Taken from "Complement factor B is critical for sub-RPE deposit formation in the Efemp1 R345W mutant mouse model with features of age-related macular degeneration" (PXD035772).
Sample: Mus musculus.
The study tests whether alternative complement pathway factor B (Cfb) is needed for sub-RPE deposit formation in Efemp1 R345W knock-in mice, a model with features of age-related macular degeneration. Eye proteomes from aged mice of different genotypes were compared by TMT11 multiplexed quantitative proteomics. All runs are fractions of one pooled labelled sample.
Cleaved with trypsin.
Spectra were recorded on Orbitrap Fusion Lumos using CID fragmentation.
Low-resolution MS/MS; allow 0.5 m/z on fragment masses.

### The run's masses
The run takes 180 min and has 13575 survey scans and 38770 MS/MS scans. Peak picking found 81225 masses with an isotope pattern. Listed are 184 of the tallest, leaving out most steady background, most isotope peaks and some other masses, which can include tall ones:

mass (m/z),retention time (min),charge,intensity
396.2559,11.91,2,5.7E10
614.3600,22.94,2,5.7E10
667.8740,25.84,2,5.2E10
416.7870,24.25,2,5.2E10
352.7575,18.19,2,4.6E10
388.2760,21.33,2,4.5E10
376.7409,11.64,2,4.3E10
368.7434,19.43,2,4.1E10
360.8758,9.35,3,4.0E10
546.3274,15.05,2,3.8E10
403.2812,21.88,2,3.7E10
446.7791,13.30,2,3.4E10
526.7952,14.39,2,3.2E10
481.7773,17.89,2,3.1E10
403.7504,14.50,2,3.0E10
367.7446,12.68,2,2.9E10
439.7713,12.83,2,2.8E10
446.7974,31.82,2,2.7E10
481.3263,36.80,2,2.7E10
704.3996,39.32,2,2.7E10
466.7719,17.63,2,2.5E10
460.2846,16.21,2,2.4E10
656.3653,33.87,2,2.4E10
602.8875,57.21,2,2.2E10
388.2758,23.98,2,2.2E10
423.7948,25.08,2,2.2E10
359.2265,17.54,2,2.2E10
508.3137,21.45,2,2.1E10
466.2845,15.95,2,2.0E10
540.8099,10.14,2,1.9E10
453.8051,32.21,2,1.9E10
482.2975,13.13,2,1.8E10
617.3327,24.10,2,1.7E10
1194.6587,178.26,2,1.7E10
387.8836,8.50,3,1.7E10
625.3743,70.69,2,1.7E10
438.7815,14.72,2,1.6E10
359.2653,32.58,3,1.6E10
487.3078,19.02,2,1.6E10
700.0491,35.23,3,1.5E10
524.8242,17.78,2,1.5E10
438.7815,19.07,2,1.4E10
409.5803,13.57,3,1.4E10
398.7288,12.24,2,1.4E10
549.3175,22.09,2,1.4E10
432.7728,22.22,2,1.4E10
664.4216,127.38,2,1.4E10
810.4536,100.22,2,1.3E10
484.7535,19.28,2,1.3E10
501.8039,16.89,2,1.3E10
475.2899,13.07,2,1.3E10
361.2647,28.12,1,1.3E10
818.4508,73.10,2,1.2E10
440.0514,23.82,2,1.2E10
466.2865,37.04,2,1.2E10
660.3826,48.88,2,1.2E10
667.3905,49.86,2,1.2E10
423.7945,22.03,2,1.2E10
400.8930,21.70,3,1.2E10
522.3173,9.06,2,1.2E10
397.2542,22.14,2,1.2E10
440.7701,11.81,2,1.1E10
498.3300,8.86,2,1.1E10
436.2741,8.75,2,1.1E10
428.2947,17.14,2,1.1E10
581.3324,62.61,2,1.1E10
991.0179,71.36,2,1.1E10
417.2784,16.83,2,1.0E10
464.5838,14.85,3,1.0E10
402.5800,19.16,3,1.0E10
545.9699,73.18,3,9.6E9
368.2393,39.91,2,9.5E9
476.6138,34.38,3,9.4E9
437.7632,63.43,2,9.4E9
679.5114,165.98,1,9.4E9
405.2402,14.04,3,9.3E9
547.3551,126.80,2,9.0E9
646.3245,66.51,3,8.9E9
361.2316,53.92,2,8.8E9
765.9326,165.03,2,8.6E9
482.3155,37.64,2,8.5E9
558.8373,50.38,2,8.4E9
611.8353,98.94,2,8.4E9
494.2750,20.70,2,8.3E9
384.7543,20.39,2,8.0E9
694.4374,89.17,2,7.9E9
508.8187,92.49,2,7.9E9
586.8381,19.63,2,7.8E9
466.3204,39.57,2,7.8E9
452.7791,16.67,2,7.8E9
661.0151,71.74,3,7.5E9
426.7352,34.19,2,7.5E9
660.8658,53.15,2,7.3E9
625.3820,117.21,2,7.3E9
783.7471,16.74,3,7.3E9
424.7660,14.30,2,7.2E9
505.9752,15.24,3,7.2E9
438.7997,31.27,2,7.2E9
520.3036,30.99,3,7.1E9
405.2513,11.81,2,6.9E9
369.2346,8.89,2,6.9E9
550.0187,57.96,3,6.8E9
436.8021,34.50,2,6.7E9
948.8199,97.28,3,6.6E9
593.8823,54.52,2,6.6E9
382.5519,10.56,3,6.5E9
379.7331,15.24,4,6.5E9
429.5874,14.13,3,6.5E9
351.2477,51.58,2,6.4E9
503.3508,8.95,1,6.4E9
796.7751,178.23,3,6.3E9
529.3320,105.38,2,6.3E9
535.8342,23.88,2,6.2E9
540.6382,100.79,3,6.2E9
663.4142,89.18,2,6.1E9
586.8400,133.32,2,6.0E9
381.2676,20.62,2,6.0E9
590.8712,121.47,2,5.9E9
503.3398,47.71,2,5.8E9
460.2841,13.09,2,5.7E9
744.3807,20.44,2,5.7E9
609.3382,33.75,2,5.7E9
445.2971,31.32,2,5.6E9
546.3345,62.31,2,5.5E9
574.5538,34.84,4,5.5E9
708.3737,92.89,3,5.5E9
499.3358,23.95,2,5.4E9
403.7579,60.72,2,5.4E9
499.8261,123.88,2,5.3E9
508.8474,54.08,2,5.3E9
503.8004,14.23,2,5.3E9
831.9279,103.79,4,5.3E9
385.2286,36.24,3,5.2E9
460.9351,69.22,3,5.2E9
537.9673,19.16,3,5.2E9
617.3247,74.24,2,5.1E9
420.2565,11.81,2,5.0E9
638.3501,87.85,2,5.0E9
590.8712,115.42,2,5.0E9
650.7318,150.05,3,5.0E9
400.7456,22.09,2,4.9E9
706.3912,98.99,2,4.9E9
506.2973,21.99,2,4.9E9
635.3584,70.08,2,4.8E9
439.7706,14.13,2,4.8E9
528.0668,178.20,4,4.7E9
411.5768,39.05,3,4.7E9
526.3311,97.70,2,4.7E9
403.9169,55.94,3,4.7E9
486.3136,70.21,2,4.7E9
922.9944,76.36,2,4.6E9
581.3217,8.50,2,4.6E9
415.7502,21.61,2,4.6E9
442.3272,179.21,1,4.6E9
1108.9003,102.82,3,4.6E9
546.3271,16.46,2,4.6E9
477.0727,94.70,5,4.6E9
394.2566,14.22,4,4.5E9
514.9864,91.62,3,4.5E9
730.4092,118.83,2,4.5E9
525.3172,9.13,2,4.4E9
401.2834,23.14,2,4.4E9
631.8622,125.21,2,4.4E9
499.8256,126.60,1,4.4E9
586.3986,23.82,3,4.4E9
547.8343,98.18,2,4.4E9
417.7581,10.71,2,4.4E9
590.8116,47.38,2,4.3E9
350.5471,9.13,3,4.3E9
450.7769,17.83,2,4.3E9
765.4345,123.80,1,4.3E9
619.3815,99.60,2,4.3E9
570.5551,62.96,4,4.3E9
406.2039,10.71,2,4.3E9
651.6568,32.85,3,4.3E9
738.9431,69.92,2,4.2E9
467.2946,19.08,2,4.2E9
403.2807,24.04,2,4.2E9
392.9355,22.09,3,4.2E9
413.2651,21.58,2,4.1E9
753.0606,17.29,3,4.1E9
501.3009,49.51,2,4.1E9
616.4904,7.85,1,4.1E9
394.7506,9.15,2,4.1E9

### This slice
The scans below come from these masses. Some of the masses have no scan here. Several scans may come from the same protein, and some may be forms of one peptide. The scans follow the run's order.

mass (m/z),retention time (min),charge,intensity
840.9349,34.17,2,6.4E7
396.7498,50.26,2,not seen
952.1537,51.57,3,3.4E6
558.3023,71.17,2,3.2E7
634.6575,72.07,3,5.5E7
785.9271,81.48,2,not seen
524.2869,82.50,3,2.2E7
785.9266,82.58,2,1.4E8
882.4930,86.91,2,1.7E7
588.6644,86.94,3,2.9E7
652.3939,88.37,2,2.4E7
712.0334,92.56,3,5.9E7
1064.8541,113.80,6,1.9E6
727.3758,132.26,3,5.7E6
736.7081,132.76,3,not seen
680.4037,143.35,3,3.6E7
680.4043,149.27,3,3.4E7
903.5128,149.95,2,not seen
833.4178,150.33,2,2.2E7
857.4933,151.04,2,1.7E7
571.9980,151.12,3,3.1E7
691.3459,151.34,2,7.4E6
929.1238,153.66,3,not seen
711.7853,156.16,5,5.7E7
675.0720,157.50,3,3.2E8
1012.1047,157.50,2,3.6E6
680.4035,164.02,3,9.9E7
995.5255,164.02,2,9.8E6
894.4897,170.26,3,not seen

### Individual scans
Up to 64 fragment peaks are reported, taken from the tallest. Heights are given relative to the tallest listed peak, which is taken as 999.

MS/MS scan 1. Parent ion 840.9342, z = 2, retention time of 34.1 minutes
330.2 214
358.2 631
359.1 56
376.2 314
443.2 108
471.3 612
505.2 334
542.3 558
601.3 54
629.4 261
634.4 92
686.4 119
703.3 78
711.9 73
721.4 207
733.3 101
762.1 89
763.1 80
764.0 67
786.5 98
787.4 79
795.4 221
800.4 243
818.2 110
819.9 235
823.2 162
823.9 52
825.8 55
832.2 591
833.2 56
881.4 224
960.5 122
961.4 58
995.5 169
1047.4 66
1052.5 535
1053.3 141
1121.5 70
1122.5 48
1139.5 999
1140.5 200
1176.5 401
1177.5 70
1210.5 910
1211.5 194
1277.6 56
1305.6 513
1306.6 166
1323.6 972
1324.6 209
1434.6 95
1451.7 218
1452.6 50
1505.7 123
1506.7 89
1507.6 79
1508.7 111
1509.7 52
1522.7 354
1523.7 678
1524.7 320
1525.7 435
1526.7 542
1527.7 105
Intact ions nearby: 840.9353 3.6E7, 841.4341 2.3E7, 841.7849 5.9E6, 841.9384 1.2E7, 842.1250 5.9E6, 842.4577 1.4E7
What each peak is:
376.2  y1
505.2  y2
634.4  y3
721.4  y4
881.4  y5
995.5  y6
1052.5  y7
1139.5  y8
1210.5  y9
1323.6  y10
358.2  b1
471.3  b2
542.3  b3
629.4  b4
686.4  b5
800.4  b6
960.5  b7
1047.4  b8
1176.5  b9
1305.6  b10
703.3  y4-H2O
1121.5  y8-H2O
330.2  a1
443.2  a2
601.3  a4
1277.6  a10
832.2  p-H2O++
961.4  b7 isotope
1053.3  y7 isotope
1140.5  y8 isotope
1177.5  b9 isotope
1211.5  y9 isotope
1324.6  y10 isotope
Peptide: [TMT6plex]-QLASGNC[Carbamidomethyl]SEEK[TMT6plex] (prob. 99%)

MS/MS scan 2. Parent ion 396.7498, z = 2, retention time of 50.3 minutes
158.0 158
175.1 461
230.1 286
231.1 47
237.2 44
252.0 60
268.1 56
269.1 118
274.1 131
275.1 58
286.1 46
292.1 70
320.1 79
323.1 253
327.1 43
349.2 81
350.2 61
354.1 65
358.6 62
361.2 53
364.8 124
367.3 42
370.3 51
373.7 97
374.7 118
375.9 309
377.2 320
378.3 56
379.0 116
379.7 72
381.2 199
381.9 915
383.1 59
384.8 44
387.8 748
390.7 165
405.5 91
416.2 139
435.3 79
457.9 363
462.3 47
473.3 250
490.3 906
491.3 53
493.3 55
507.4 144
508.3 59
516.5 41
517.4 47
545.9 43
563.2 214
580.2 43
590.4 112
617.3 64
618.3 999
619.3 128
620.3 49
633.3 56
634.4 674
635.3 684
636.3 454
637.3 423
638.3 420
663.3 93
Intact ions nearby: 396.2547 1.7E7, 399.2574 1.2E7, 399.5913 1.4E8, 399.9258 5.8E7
What each peak is: -
Peptide: none found

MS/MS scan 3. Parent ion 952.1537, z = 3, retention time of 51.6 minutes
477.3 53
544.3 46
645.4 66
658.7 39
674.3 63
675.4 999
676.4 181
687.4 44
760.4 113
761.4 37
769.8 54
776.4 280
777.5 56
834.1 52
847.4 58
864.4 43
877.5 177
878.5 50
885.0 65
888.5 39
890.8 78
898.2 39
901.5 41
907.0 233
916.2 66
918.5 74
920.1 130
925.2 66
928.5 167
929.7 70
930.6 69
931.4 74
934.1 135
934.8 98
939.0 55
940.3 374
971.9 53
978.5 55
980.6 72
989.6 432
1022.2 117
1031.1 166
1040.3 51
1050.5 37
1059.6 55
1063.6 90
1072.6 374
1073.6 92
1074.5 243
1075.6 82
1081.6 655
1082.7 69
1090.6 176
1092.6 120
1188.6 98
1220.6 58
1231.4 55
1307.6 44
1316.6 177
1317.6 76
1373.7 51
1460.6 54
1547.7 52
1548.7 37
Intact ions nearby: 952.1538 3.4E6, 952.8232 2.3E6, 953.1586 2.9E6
What each peak is:
477.3  y2
675.4  y4
776.4  y5
877.5  y6
978.5  y7
1092.6  y8
1307.6  y10
769.8  y13++
834.1  y14++
544.3  b3
645.4  b4
760.4  b5
847.4  b6
1074.5  b8
1188.6  b9
1316.6  b10
1373.7  b11
687.4  b11++
1460.6  b12
1547.7  b13
939.0  b16++
989.6  b17++
1090.6  b19++
928.5  b7-H2O
1031.1  b18-H2O++
1081.6  b19-H2O++
918.5  a7
676.4  y4 isotope
761.4  b5 isotope
777.5  y5 isotope
878.5  y6 isotope
929.7  b7-H2O isotope
1317.6  b10 isotope
1548.7  b13 isotope
Peptide: [TMT6plex]-SVQTN[Deamidated]SVQNQGSSSQNTTTPTTK[TMT6plex] (prob. 95%)

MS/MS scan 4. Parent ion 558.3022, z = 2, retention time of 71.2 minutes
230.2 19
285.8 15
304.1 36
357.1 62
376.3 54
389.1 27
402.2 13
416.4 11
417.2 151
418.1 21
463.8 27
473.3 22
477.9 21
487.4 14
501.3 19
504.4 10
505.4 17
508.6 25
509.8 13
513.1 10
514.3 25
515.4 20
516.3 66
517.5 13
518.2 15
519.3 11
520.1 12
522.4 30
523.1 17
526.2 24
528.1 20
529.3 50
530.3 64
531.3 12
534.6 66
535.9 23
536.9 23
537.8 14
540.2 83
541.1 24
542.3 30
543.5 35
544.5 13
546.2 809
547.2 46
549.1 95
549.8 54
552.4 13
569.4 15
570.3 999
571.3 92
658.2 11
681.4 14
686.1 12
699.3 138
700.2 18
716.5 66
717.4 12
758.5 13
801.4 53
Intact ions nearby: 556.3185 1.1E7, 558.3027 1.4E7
What each peak is:
376.3  y1
473.3  y2
570.3  y3
699.3  y4
463.8  y6++
304.1  b2
417.2  b3
546.2  b4
389.1  a3
549.1  p-H2O++
418.1  b3 isotope
547.2  b4 isotope
571.3  y3 isotope
700.2  y4 isotope
Peptide: [Acetyl]-M[Oxidation]NLEPPK[TMT6plex] (prob. 99%)

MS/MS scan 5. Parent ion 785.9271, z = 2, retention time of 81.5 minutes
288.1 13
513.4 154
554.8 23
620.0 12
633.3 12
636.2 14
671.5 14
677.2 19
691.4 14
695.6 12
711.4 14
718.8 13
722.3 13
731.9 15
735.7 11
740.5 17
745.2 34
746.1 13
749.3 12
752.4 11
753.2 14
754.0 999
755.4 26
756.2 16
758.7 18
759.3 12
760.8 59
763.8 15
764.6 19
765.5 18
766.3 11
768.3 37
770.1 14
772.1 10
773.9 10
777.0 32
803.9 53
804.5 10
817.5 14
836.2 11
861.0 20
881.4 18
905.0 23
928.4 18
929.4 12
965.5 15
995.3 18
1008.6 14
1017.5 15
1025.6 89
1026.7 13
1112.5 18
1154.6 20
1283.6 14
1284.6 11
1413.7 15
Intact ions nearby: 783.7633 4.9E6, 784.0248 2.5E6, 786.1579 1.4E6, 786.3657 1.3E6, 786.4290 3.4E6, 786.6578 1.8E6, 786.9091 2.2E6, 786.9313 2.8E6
What each peak is:
1025.6  y7
513.4  y7++
777.0  p-H2O++
1026.7  y7 isotope
Peptide: [Acetyl]-M[Oxidation]NLEPPK[TMT6plex]GEIR (prob. 90%)

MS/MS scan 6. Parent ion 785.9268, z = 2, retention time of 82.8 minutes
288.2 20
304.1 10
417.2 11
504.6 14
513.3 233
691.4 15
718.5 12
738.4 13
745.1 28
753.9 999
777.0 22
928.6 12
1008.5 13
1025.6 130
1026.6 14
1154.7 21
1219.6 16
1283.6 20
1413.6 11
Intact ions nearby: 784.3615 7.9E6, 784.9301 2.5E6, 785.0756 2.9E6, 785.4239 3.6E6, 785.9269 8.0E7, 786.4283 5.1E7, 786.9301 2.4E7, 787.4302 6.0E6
What each peak is:
288.2  y2
1025.6  y7
513.3  y7++
304.1  b2
1283.6  b9
777.0  p-H2O++
1026.6  y7 isotope
Peptide: [Acetyl]-M[Oxidation]NLEPPK[TMT6plex]GEIR (prob. 99%)

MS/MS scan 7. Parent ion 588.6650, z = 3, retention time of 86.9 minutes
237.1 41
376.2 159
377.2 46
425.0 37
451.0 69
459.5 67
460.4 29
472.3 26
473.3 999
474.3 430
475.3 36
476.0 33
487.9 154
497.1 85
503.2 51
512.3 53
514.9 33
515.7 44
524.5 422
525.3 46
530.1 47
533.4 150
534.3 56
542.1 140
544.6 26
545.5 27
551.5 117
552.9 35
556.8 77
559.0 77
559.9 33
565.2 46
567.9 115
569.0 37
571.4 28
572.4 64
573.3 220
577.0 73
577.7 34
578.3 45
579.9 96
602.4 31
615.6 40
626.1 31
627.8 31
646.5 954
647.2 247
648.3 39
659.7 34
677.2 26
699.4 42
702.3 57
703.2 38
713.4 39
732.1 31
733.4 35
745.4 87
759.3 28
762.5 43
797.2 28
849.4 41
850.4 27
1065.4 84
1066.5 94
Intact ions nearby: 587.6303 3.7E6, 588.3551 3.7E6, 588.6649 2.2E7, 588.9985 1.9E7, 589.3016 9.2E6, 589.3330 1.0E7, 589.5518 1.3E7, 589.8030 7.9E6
What each peak is:
376.2  y1
473.3  y2
699.4  y4
762.5  b5
849.4  b6
1065.4  b8
533.4  b8++
646.5  b10++
745.4  b5-NH3
524.5  b8-H2O++
377.2  y1 isotope
474.3  y2 isotope
850.4  b6 isotope
Peptide: [TMT6plex]-SSTEQSSEILPK[TMT6plex] (prob. 90%)

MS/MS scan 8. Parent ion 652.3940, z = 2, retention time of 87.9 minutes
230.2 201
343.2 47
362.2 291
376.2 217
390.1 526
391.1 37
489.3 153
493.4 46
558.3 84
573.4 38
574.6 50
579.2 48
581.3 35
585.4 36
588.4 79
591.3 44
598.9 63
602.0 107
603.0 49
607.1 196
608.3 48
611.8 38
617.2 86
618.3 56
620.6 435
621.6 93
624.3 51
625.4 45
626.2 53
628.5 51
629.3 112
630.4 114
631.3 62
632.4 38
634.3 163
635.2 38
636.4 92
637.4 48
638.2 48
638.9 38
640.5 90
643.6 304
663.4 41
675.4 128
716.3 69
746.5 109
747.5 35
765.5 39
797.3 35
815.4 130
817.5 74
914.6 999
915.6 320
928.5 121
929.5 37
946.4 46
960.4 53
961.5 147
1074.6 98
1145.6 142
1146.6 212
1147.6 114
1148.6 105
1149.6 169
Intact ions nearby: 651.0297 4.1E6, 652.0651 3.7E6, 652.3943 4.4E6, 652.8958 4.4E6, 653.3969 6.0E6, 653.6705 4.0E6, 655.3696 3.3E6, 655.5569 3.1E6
What each peak is:
376.2  y1
489.3  y2
588.4  y3
675.4  y4
746.5  y5
817.5  y6
914.6  y7
390.1  b1
558.3  b3
629.3  b4
716.3  b5
815.4  b6
928.5  b7
797.3  b6-H2O
362.2  a1
643.6  p-H2O++
391.1  b1 isotope
747.5  y5 isotope
915.6  y7 isotope
929.5  b7 isotope
Peptide: [TMT6plex]-C[Carbamidomethyl]PAASVLK[TMT6plex] (prob. 99%)

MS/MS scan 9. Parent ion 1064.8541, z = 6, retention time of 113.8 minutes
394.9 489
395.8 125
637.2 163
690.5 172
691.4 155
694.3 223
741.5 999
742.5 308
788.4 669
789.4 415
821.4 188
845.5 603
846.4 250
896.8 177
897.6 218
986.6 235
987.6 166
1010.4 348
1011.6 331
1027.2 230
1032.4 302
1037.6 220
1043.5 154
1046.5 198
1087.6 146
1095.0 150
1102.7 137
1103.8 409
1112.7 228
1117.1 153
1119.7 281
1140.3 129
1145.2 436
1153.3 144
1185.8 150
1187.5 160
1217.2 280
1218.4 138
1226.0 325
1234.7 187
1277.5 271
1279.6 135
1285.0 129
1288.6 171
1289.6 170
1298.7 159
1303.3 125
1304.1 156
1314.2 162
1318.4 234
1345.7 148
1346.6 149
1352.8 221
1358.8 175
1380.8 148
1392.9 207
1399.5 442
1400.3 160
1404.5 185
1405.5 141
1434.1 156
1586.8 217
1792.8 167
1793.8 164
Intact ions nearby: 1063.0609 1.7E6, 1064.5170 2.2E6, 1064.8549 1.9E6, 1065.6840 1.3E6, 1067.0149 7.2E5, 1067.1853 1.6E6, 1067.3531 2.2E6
What each peak is: -
Peptide: no peptide assigned

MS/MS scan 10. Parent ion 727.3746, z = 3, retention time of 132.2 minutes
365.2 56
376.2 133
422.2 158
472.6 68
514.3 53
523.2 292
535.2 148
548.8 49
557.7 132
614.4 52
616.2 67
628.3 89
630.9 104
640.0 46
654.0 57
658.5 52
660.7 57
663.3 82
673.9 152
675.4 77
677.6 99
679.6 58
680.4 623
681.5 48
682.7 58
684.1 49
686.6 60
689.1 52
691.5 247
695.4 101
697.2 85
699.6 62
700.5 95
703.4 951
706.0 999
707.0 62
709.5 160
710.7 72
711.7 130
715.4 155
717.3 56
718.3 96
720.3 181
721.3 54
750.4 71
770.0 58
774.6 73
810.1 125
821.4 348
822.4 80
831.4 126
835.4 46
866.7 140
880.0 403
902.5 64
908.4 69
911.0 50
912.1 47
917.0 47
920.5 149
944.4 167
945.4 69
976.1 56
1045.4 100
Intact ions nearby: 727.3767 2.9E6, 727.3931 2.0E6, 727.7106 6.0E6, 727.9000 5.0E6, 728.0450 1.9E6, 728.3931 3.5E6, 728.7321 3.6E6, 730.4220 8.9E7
What each peak is:
365.2  y2
422.2  y3
535.2  y4
663.3  y5
720.3  y6
821.4  y7
920.5  y8
616.2  b3
703.4  b4
831.4  b5
944.4  b6
1045.4  b7
630.9  b9++
680.4  b10++
880.0  b14++
908.4  b15++
557.7  b8-H2O++
721.3  y6 isotope
822.4  y7 isotope
945.4  b6 isotope
Peptide: [TMT6plex]-EEQSQITSQVTGQIGW[Trp->Kynurenin]R (prob. 85%); or something else (prob. 15%)

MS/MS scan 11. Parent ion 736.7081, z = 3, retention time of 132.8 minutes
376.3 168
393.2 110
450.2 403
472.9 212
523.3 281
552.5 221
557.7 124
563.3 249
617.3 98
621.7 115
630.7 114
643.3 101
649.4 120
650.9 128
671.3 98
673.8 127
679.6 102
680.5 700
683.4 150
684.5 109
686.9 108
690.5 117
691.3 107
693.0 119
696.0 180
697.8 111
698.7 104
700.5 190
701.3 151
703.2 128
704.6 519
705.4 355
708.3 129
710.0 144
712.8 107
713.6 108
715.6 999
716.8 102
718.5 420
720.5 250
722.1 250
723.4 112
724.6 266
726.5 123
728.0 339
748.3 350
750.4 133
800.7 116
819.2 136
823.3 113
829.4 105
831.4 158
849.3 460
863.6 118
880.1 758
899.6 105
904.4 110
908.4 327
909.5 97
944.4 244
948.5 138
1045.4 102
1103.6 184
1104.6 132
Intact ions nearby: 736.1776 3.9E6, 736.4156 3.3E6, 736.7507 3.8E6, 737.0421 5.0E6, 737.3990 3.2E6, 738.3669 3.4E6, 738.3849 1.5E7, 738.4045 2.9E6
Relative to scan 10, this peptide measures about 28.00 Da heavier. Shared peaks include scan 10's b5, b6, b7, b9++, b10++, b14++ and b15++. Moved by the same mass: scan 10's y2 to 393.2, y3 to 450.2, y4 to 563.3, y6 to 748.3, y7 to 849.3.
What each peak is:
393.2  y2
450.2  y3
563.3  y4
748.3  y6
849.3  y7
948.5  y8
831.4  b5
944.4  b6
1045.4  b7
630.7  b9++
680.5  b10++
823.3  b13++
880.1  b14++
908.4  b15++
Peptide: [TMT6plex]-EEQSQITSQVTGQIGW[Dioxidation]R (prob. 90%)

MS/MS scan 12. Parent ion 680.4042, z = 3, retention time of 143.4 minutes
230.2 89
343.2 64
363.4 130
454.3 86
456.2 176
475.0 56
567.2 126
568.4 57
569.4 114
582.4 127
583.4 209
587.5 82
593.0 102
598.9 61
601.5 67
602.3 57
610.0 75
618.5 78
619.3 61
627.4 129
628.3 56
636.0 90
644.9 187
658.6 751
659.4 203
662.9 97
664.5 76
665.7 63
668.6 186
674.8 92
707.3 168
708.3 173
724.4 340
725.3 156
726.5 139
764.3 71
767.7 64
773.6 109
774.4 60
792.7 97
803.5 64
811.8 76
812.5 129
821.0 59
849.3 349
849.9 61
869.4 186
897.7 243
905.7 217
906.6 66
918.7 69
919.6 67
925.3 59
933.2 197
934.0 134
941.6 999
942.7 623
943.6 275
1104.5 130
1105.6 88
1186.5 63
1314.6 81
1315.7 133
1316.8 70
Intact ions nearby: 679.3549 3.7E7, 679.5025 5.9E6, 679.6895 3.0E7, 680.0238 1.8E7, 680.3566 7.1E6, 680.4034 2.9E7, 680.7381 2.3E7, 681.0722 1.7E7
What each peak is: -
Peptide: none found

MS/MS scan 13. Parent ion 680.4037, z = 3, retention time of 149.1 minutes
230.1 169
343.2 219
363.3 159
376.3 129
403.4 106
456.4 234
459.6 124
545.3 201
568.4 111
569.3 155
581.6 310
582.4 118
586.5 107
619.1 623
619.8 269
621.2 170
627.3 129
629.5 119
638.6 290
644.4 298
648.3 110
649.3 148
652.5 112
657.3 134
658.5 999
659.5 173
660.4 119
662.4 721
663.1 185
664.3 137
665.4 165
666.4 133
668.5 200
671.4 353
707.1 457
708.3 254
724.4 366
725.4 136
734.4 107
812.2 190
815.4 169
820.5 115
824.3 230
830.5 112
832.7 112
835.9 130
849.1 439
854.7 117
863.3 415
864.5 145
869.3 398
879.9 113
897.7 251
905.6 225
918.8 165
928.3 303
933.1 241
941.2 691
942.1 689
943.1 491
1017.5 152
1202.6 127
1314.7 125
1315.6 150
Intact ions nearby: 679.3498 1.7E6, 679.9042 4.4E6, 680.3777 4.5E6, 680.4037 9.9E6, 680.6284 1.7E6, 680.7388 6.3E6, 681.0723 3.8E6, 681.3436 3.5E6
What each peak is: -
Peptide: no peptide assigned

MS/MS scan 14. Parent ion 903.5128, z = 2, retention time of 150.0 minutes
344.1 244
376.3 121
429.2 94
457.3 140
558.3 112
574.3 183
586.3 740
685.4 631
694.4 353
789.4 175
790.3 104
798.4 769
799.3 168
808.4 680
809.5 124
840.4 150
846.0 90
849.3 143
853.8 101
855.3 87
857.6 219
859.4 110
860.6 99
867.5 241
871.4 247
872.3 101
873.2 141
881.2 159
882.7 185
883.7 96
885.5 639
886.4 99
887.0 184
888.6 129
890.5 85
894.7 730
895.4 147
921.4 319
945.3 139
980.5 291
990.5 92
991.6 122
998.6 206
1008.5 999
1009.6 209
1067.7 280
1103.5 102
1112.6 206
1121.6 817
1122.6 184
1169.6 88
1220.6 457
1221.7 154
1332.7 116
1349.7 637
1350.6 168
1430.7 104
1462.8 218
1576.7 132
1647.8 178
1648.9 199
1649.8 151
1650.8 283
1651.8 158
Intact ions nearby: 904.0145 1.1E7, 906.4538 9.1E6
What each peak is:
376.3  y1
694.4  y4
808.4  y5
921.4  y6
1008.5  y7
1121.6  y8
1220.6  y9
1349.7  y10
1462.8  y11
344.1  b1
457.3  b2
586.3  b3
685.4  b4
798.4  b5
885.5  b6
998.6  b7
1112.6  b8
1169.6  b9
1430.7  b11
990.5  y7-H2O
1332.7  y10-NH3
867.5  b6-H2O
980.5  b7-H2O
558.3  a3
894.7  p-H2O++
799.3  b5 isotope
809.5  y5 isotope
886.4  b6 isotope
1009.6  y7 isotope
1122.6  y8 isotope
1221.7  y9 isotope
1350.6  y10 isotope
Peptide: [TMT6plex]-NIEVLSLNGC[Carbamidomethyl]TK[TMT6plex] (prob. 99%)

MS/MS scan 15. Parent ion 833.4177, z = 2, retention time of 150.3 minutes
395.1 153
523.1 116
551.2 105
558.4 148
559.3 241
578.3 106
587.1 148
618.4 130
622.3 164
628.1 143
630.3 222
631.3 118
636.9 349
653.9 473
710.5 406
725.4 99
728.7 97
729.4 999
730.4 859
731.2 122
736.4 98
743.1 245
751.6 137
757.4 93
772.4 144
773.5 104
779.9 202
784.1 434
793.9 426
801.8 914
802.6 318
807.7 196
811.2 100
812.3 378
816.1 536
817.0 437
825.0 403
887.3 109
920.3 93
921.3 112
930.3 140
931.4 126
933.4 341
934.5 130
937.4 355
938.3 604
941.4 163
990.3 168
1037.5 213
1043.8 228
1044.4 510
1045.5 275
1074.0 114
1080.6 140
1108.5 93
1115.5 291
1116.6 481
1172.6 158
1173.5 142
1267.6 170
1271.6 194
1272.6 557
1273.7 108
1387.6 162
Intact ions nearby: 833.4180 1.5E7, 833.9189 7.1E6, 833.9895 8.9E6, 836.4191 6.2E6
What each peak is:
395.1  y3
551.2  y5
622.3  y6
736.4  y7
937.4  y9
559.3  b3
630.3  b4
729.4  b5
930.3  b7
1044.4  b8
1115.5  b9
1172.6  b10
1271.6  b11
920.3  y9-NH3
631.3  b4 isotope
1045.5  b8 isotope
1173.5  b10 isotope
Peptide: [TMT6plex]-DLTAVSNNAGVDNF (prob. 99%)

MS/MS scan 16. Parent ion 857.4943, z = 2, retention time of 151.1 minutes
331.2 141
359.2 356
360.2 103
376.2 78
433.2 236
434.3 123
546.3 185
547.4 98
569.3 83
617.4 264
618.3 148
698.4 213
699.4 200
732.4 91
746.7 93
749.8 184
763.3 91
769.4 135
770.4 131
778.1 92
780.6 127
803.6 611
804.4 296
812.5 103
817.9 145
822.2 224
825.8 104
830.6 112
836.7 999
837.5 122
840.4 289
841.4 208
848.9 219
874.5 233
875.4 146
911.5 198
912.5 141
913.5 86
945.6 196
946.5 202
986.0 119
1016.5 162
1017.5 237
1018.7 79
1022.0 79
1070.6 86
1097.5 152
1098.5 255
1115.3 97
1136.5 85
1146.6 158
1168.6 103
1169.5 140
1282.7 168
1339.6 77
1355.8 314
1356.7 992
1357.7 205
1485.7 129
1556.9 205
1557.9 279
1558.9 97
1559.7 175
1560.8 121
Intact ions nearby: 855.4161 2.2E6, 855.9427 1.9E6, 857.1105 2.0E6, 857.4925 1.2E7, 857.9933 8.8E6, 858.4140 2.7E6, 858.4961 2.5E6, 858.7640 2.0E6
What each peak is:
376.2  y1
433.2  y2
546.3  y3
617.4  y4
803.6  y6
874.5  y7
945.6  y8
1016.5  y9
1355.8  y12
359.2  b1
569.3  b3
698.4  b4
769.4  b5
840.4  b6
911.5  b7
1097.5  b9
1168.6  b10
331.2  a1
360.2  b1 isotope
804.4  y6 isotope
875.4  y7 isotope
912.5  b7 isotope
Peptide: [TMT6plex]-EPLEAAAGEALGK[TMT6plex] (prob. 99%)

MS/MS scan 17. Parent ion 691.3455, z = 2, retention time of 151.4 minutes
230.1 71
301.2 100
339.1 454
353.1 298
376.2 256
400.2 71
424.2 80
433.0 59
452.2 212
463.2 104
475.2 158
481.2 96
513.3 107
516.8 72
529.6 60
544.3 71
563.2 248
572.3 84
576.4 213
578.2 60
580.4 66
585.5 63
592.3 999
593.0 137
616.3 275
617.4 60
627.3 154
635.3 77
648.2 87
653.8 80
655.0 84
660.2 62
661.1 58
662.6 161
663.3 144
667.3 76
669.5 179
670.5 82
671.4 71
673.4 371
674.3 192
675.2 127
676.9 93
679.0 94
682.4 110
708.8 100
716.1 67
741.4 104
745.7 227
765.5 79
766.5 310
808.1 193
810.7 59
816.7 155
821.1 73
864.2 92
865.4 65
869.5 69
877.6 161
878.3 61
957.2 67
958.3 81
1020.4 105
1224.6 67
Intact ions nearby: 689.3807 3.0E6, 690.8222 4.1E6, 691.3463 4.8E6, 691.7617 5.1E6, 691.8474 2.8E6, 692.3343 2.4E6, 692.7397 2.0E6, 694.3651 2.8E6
What each peak is: -
Peptide: no confident match

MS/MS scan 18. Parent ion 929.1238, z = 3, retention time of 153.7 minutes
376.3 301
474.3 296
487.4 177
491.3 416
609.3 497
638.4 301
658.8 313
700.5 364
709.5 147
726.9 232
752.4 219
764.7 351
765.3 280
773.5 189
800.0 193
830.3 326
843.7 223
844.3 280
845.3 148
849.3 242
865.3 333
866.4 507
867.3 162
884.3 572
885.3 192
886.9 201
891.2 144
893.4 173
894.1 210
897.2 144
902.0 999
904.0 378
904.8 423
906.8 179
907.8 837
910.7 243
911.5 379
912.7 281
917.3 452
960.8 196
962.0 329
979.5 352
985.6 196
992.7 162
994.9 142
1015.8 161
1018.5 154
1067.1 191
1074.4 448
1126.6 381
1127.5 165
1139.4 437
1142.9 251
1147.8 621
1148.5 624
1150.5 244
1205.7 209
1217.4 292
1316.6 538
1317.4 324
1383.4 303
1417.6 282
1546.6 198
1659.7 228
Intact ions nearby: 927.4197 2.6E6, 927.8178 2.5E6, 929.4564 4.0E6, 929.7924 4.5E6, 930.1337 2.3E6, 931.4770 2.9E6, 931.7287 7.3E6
What each peak is:
376.3  y1
491.3  y2
638.4  y3
752.4  y4
866.4  y5
979.5  y6
1126.6  y7
906.8  y13++
487.4  b6++
1217.4  b8
1316.6  b9
658.8  b9++
1417.6  b10
709.5  b10++
1546.6  b11
1659.7  b12
830.3  b12++
904.0  b13++
960.8  b14++
1074.4  b16++
1148.5  b17++
474.3  y2-NH3
700.5  b10-H2O++
726.9  y10-NH3++ or y10-H2O++
849.3  y12++ or y5-NH3
1205.7  b18++ or y18-H2O++
867.3  y5 isotope
1127.5  y7 isotope
1317.4  b9 isotope
Peptide: [TMT6plex]-QC[Carbamidomethyl]QQQADEVTEIM[Oxidation]LNNFDK[TMT6plex] (prob. 99%)

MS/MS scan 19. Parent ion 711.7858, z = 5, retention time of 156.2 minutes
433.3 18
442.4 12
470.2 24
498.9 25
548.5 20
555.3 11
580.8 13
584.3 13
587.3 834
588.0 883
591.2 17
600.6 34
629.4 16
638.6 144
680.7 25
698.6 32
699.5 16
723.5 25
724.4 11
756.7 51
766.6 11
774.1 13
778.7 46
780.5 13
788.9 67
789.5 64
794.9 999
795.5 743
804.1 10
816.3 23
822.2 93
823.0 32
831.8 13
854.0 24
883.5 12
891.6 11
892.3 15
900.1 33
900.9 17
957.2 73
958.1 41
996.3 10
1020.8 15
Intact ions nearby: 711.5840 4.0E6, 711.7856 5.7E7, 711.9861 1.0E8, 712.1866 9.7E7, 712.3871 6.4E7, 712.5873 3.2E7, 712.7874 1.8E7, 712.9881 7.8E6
What each peak is:
587.3  y7++
822.2  y12++
854.0  y20+++
900.1  b14++
957.2  b15++
638.6  b15+++
794.9  b20+++
Peptide: [TMT6plex]-IPEQSVLLLHAC[Carbamidomethyl]AHNPTGVDPRPEQW[Trp->Kynurenin]K[TMT6plex] (prob. 80%); or something else (prob. 20%)

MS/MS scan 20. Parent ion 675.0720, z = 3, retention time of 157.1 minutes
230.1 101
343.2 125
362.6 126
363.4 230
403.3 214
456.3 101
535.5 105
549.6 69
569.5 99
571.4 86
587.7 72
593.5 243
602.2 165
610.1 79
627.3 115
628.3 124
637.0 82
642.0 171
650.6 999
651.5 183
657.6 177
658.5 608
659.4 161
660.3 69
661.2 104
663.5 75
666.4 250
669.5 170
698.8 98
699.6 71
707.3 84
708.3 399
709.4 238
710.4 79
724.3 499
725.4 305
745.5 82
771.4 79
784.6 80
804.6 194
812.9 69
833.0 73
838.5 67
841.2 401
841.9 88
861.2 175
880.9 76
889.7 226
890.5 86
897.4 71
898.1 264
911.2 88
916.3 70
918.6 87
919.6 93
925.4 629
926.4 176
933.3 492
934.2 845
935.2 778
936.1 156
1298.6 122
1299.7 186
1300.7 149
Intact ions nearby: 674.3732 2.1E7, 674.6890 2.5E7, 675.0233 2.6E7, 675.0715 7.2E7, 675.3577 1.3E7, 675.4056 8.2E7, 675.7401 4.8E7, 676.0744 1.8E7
What each peak is:
627.3  y6
724.3  y7
362.6  y7++
838.5  y8
925.4  y9
1298.6  y12
784.6  y14++
841.2  y15++
343.2  b1
456.3  b2
569.5  b3
363.4  b4++
549.6  b7++
593.5  b8++
1299.7  b9
650.6  b9++
698.8  b10++
861.2  b13++
889.7  b14++
707.3  y7-NH3
708.3  b4-NH3
918.6  b6-NH3
709.4  b4-NH3 isotope
926.4  y9 isotope
1300.7  b9 isotope
Peptide: [TMT6plex]-ILIRPLYSNPPLNGAR (prob. 99%)

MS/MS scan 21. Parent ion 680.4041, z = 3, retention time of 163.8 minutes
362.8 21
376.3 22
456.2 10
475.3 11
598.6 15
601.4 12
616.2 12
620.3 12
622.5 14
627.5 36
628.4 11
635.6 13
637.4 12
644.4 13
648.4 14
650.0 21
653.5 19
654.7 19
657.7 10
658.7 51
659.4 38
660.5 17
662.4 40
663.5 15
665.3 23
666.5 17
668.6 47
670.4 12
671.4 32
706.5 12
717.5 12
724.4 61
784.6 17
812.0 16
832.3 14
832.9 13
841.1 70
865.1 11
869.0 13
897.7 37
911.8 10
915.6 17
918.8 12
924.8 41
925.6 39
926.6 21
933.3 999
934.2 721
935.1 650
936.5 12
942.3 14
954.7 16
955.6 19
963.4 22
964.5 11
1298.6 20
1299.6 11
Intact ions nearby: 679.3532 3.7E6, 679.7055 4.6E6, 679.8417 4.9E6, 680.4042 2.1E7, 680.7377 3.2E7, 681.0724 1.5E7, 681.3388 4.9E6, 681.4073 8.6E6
What each peak is:
627.5  y6
724.4  y7
362.8  y7++
658.7  b9++
897.7  b14++
933.3  b15++
628.4  y6 isotope
Peptide: [TMT6plex]-ILIRP[Oxidation]LYSNPPLNGAR (prob. 45%); or something else (prob. 55%)

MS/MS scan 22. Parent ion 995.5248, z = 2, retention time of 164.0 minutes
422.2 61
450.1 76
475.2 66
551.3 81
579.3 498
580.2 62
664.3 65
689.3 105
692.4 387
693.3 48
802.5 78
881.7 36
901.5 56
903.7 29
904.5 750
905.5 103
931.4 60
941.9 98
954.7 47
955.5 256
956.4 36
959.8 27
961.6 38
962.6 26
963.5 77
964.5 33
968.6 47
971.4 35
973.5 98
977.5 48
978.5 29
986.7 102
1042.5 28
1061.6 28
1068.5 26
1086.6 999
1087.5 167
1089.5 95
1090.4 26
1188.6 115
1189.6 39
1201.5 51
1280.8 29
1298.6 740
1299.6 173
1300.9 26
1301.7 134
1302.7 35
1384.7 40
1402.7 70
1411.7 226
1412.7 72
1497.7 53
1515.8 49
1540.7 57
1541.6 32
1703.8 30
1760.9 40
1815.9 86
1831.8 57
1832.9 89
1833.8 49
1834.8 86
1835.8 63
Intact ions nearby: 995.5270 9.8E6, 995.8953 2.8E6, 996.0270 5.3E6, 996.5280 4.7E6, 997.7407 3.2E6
What each peak is:
475.2  y4
689.3  y6
802.5  y7
901.5  y8
1086.6  y10
1201.5  y11
1298.6  y12
1411.7  y13
1540.7  y14
1703.8  y15
450.1  b2
579.3  b3
692.4  b4
904.5  b6
961.6  b7
1089.5  b8
1188.6  b9
1301.7  b10
1402.7  b11
1515.8  b12
1815.9  b15
1068.5  y10-H2O
1384.7  b11-H2O
1497.7  b12-H2O
422.2  a2
551.3  a3
664.3  a4
986.7  p-H2O++
580.2  b3 isotope
693.3  b4 isotope
905.5  b6 isotope
962.6  b7 isotope
1087.5  y10 isotope
1090.4  b8 isotope
1189.6  b9 isotope
1299.6  y12 isotope
1302.7  b10 isotope
1412.7  y13 isotope
1541.6  y14 isotope
Peptide: [TMT6plex]-GYELPDGQVITIGNER (prob. 99%)

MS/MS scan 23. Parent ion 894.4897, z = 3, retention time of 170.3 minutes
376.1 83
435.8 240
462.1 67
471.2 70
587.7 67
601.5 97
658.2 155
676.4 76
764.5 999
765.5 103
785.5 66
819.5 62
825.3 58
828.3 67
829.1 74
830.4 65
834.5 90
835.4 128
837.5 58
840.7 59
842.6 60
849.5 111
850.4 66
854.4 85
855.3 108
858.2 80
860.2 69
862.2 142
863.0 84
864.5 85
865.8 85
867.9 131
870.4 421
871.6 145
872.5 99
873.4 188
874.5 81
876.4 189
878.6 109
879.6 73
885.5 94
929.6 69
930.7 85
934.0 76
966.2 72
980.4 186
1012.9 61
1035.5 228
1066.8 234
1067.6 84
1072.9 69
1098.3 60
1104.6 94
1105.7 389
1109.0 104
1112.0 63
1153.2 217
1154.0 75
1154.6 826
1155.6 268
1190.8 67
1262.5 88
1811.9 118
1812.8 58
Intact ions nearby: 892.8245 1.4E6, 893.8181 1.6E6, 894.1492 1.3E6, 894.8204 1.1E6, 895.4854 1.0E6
What each peak is:
676.4  y6
870.4  y8
435.8  y8++
1066.8  y10
764.5  y14++
1112.0  y21++
1154.6  b9
1811.9  b15
658.2  y6-H2O
830.4  b6-NH3
819.5  a6
871.6  y8 isotope
1067.6  y10 isotope
1155.6  b9 isotope
1812.8  b15 isotope
Peptide: [TMT6plex]-TQPPPPPPLPGM[Oxidation]C[Carbamidomethyl]PVPPPPPLPR (prob. 90%)

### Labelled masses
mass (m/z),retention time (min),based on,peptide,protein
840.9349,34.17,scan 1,[TMT6plex]-QLASGNC[Carbamidomethyl]SEEK[TMT6plex],Rnf214
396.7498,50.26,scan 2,unknown,-
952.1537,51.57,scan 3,[TMT6plex]-SVQTN[Deamidated]SVQNQGSSSQNTTTPTTK[TMT6plex],Inf2
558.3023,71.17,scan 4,[Acetyl]-M[Oxidation]NLEPPK[TMT6plex],Pde6g
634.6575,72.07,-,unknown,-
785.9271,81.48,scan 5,[Acetyl]-M[Oxidation]NLEPPK[TMT6plex]GEIR,Pde6g
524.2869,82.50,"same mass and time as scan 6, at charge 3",[Acetyl]-M[Oxidation]NLEPPK[TMT6plex]GEIR,Pde6g
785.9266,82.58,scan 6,[Acetyl]-M[Oxidation]NLEPPK[TMT6plex]GEIR,Pde6g
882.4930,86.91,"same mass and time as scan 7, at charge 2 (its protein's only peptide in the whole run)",[TMT6plex]-SSTEQSSEILPK[TMT6plex],Chm (rests on one peptide)
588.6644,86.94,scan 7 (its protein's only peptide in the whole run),[TMT6plex]-SSTEQSSEILPK[TMT6plex],Chm (rests on one peptide)
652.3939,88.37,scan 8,[TMT6plex]-C[Carbamidomethyl]PAASVLK[TMT6plex],Rnf214
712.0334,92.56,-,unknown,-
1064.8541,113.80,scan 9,unknown,-
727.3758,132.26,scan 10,[TMT6plex]-EEQSQITSQVTGQIGW[Trp->Kynurenin]R,Ap2m1
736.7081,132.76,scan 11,[TMT6plex]-EEQSQITSQVTGQIGW[Dioxidation]R,Ap2m1
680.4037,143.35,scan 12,unknown,-
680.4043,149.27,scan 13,unknown,-
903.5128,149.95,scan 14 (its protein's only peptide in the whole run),[TMT6plex]-NIEVLSLNGC[Carbamidomethyl]TK[TMT6plex],Fbxl20 (rests on one peptide)
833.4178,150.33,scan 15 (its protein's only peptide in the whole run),[TMT6plex]-DLTAVSNNAGVDNF,Oxct1 (rests on one peptide)
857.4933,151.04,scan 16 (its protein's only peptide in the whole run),[TMT6plex]-EPLEAAAGEALGK[TMT6plex],Rdh8 (rests on one peptide)
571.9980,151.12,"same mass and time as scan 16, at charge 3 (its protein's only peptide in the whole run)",[TMT6plex]-EPLEAAAGEALGK[TMT6plex],Rdh8 (rests on one peptide)
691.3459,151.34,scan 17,unknown,-
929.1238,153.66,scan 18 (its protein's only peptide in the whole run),[TMT6plex]-QC[Carbamidomethyl]QQQADEVTEIM[Oxidation]LNNFDK[TMT6plex],Vamp5 (rests on one peptide)
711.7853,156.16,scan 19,[TMT6plex]-IPEQSVLLLHAC[Carbamidomethyl]AHNPTGVDPRPEQW[Trp->Kynurenin]K[TMT6plex] (uncertain),"Got2, if the peptide is right"
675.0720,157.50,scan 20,[TMT6plex]-ILIRPLYSNPPLNGAR,Got2
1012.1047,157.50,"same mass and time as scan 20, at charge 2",[TMT6plex]-ILIRPLYSNPPLNGAR,Got2
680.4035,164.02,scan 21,[TMT6plex]-ILIRP[Oxidation]LYSNPPLNGAR (only a guess),"Got2, if the peptide is right"
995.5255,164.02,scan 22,[TMT6plex]-GYELPDGQVITIGNER,a variant or close relative of Actg1
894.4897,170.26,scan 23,[TMT6plex]-TQPPPPPPLPGM[Oxidation]C[Carbamidomethyl]PVPPPPPLPR,Inf2

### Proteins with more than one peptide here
- Scans 1 and 8: 2 peptides of RING finger protein 214 (Rnf214, Q8BFU3). These scans cover residues 143-161 of its 668 residues.
- Scans 3 and 23: 2 peptides of Inverted formin-2 (Inf2, E9QLA5). These scans cover residues 359-381 and 523-545 of its 1271 residues.
- Scans 4, 5 and 6: 2 peptides of Retinal rod rhodopsin-sensitive cGMP 3',5'-cyclic phosphodiesterase subunit gamma (Pde6g, P09174). These scans cover residues 1-11 of its 87 residues.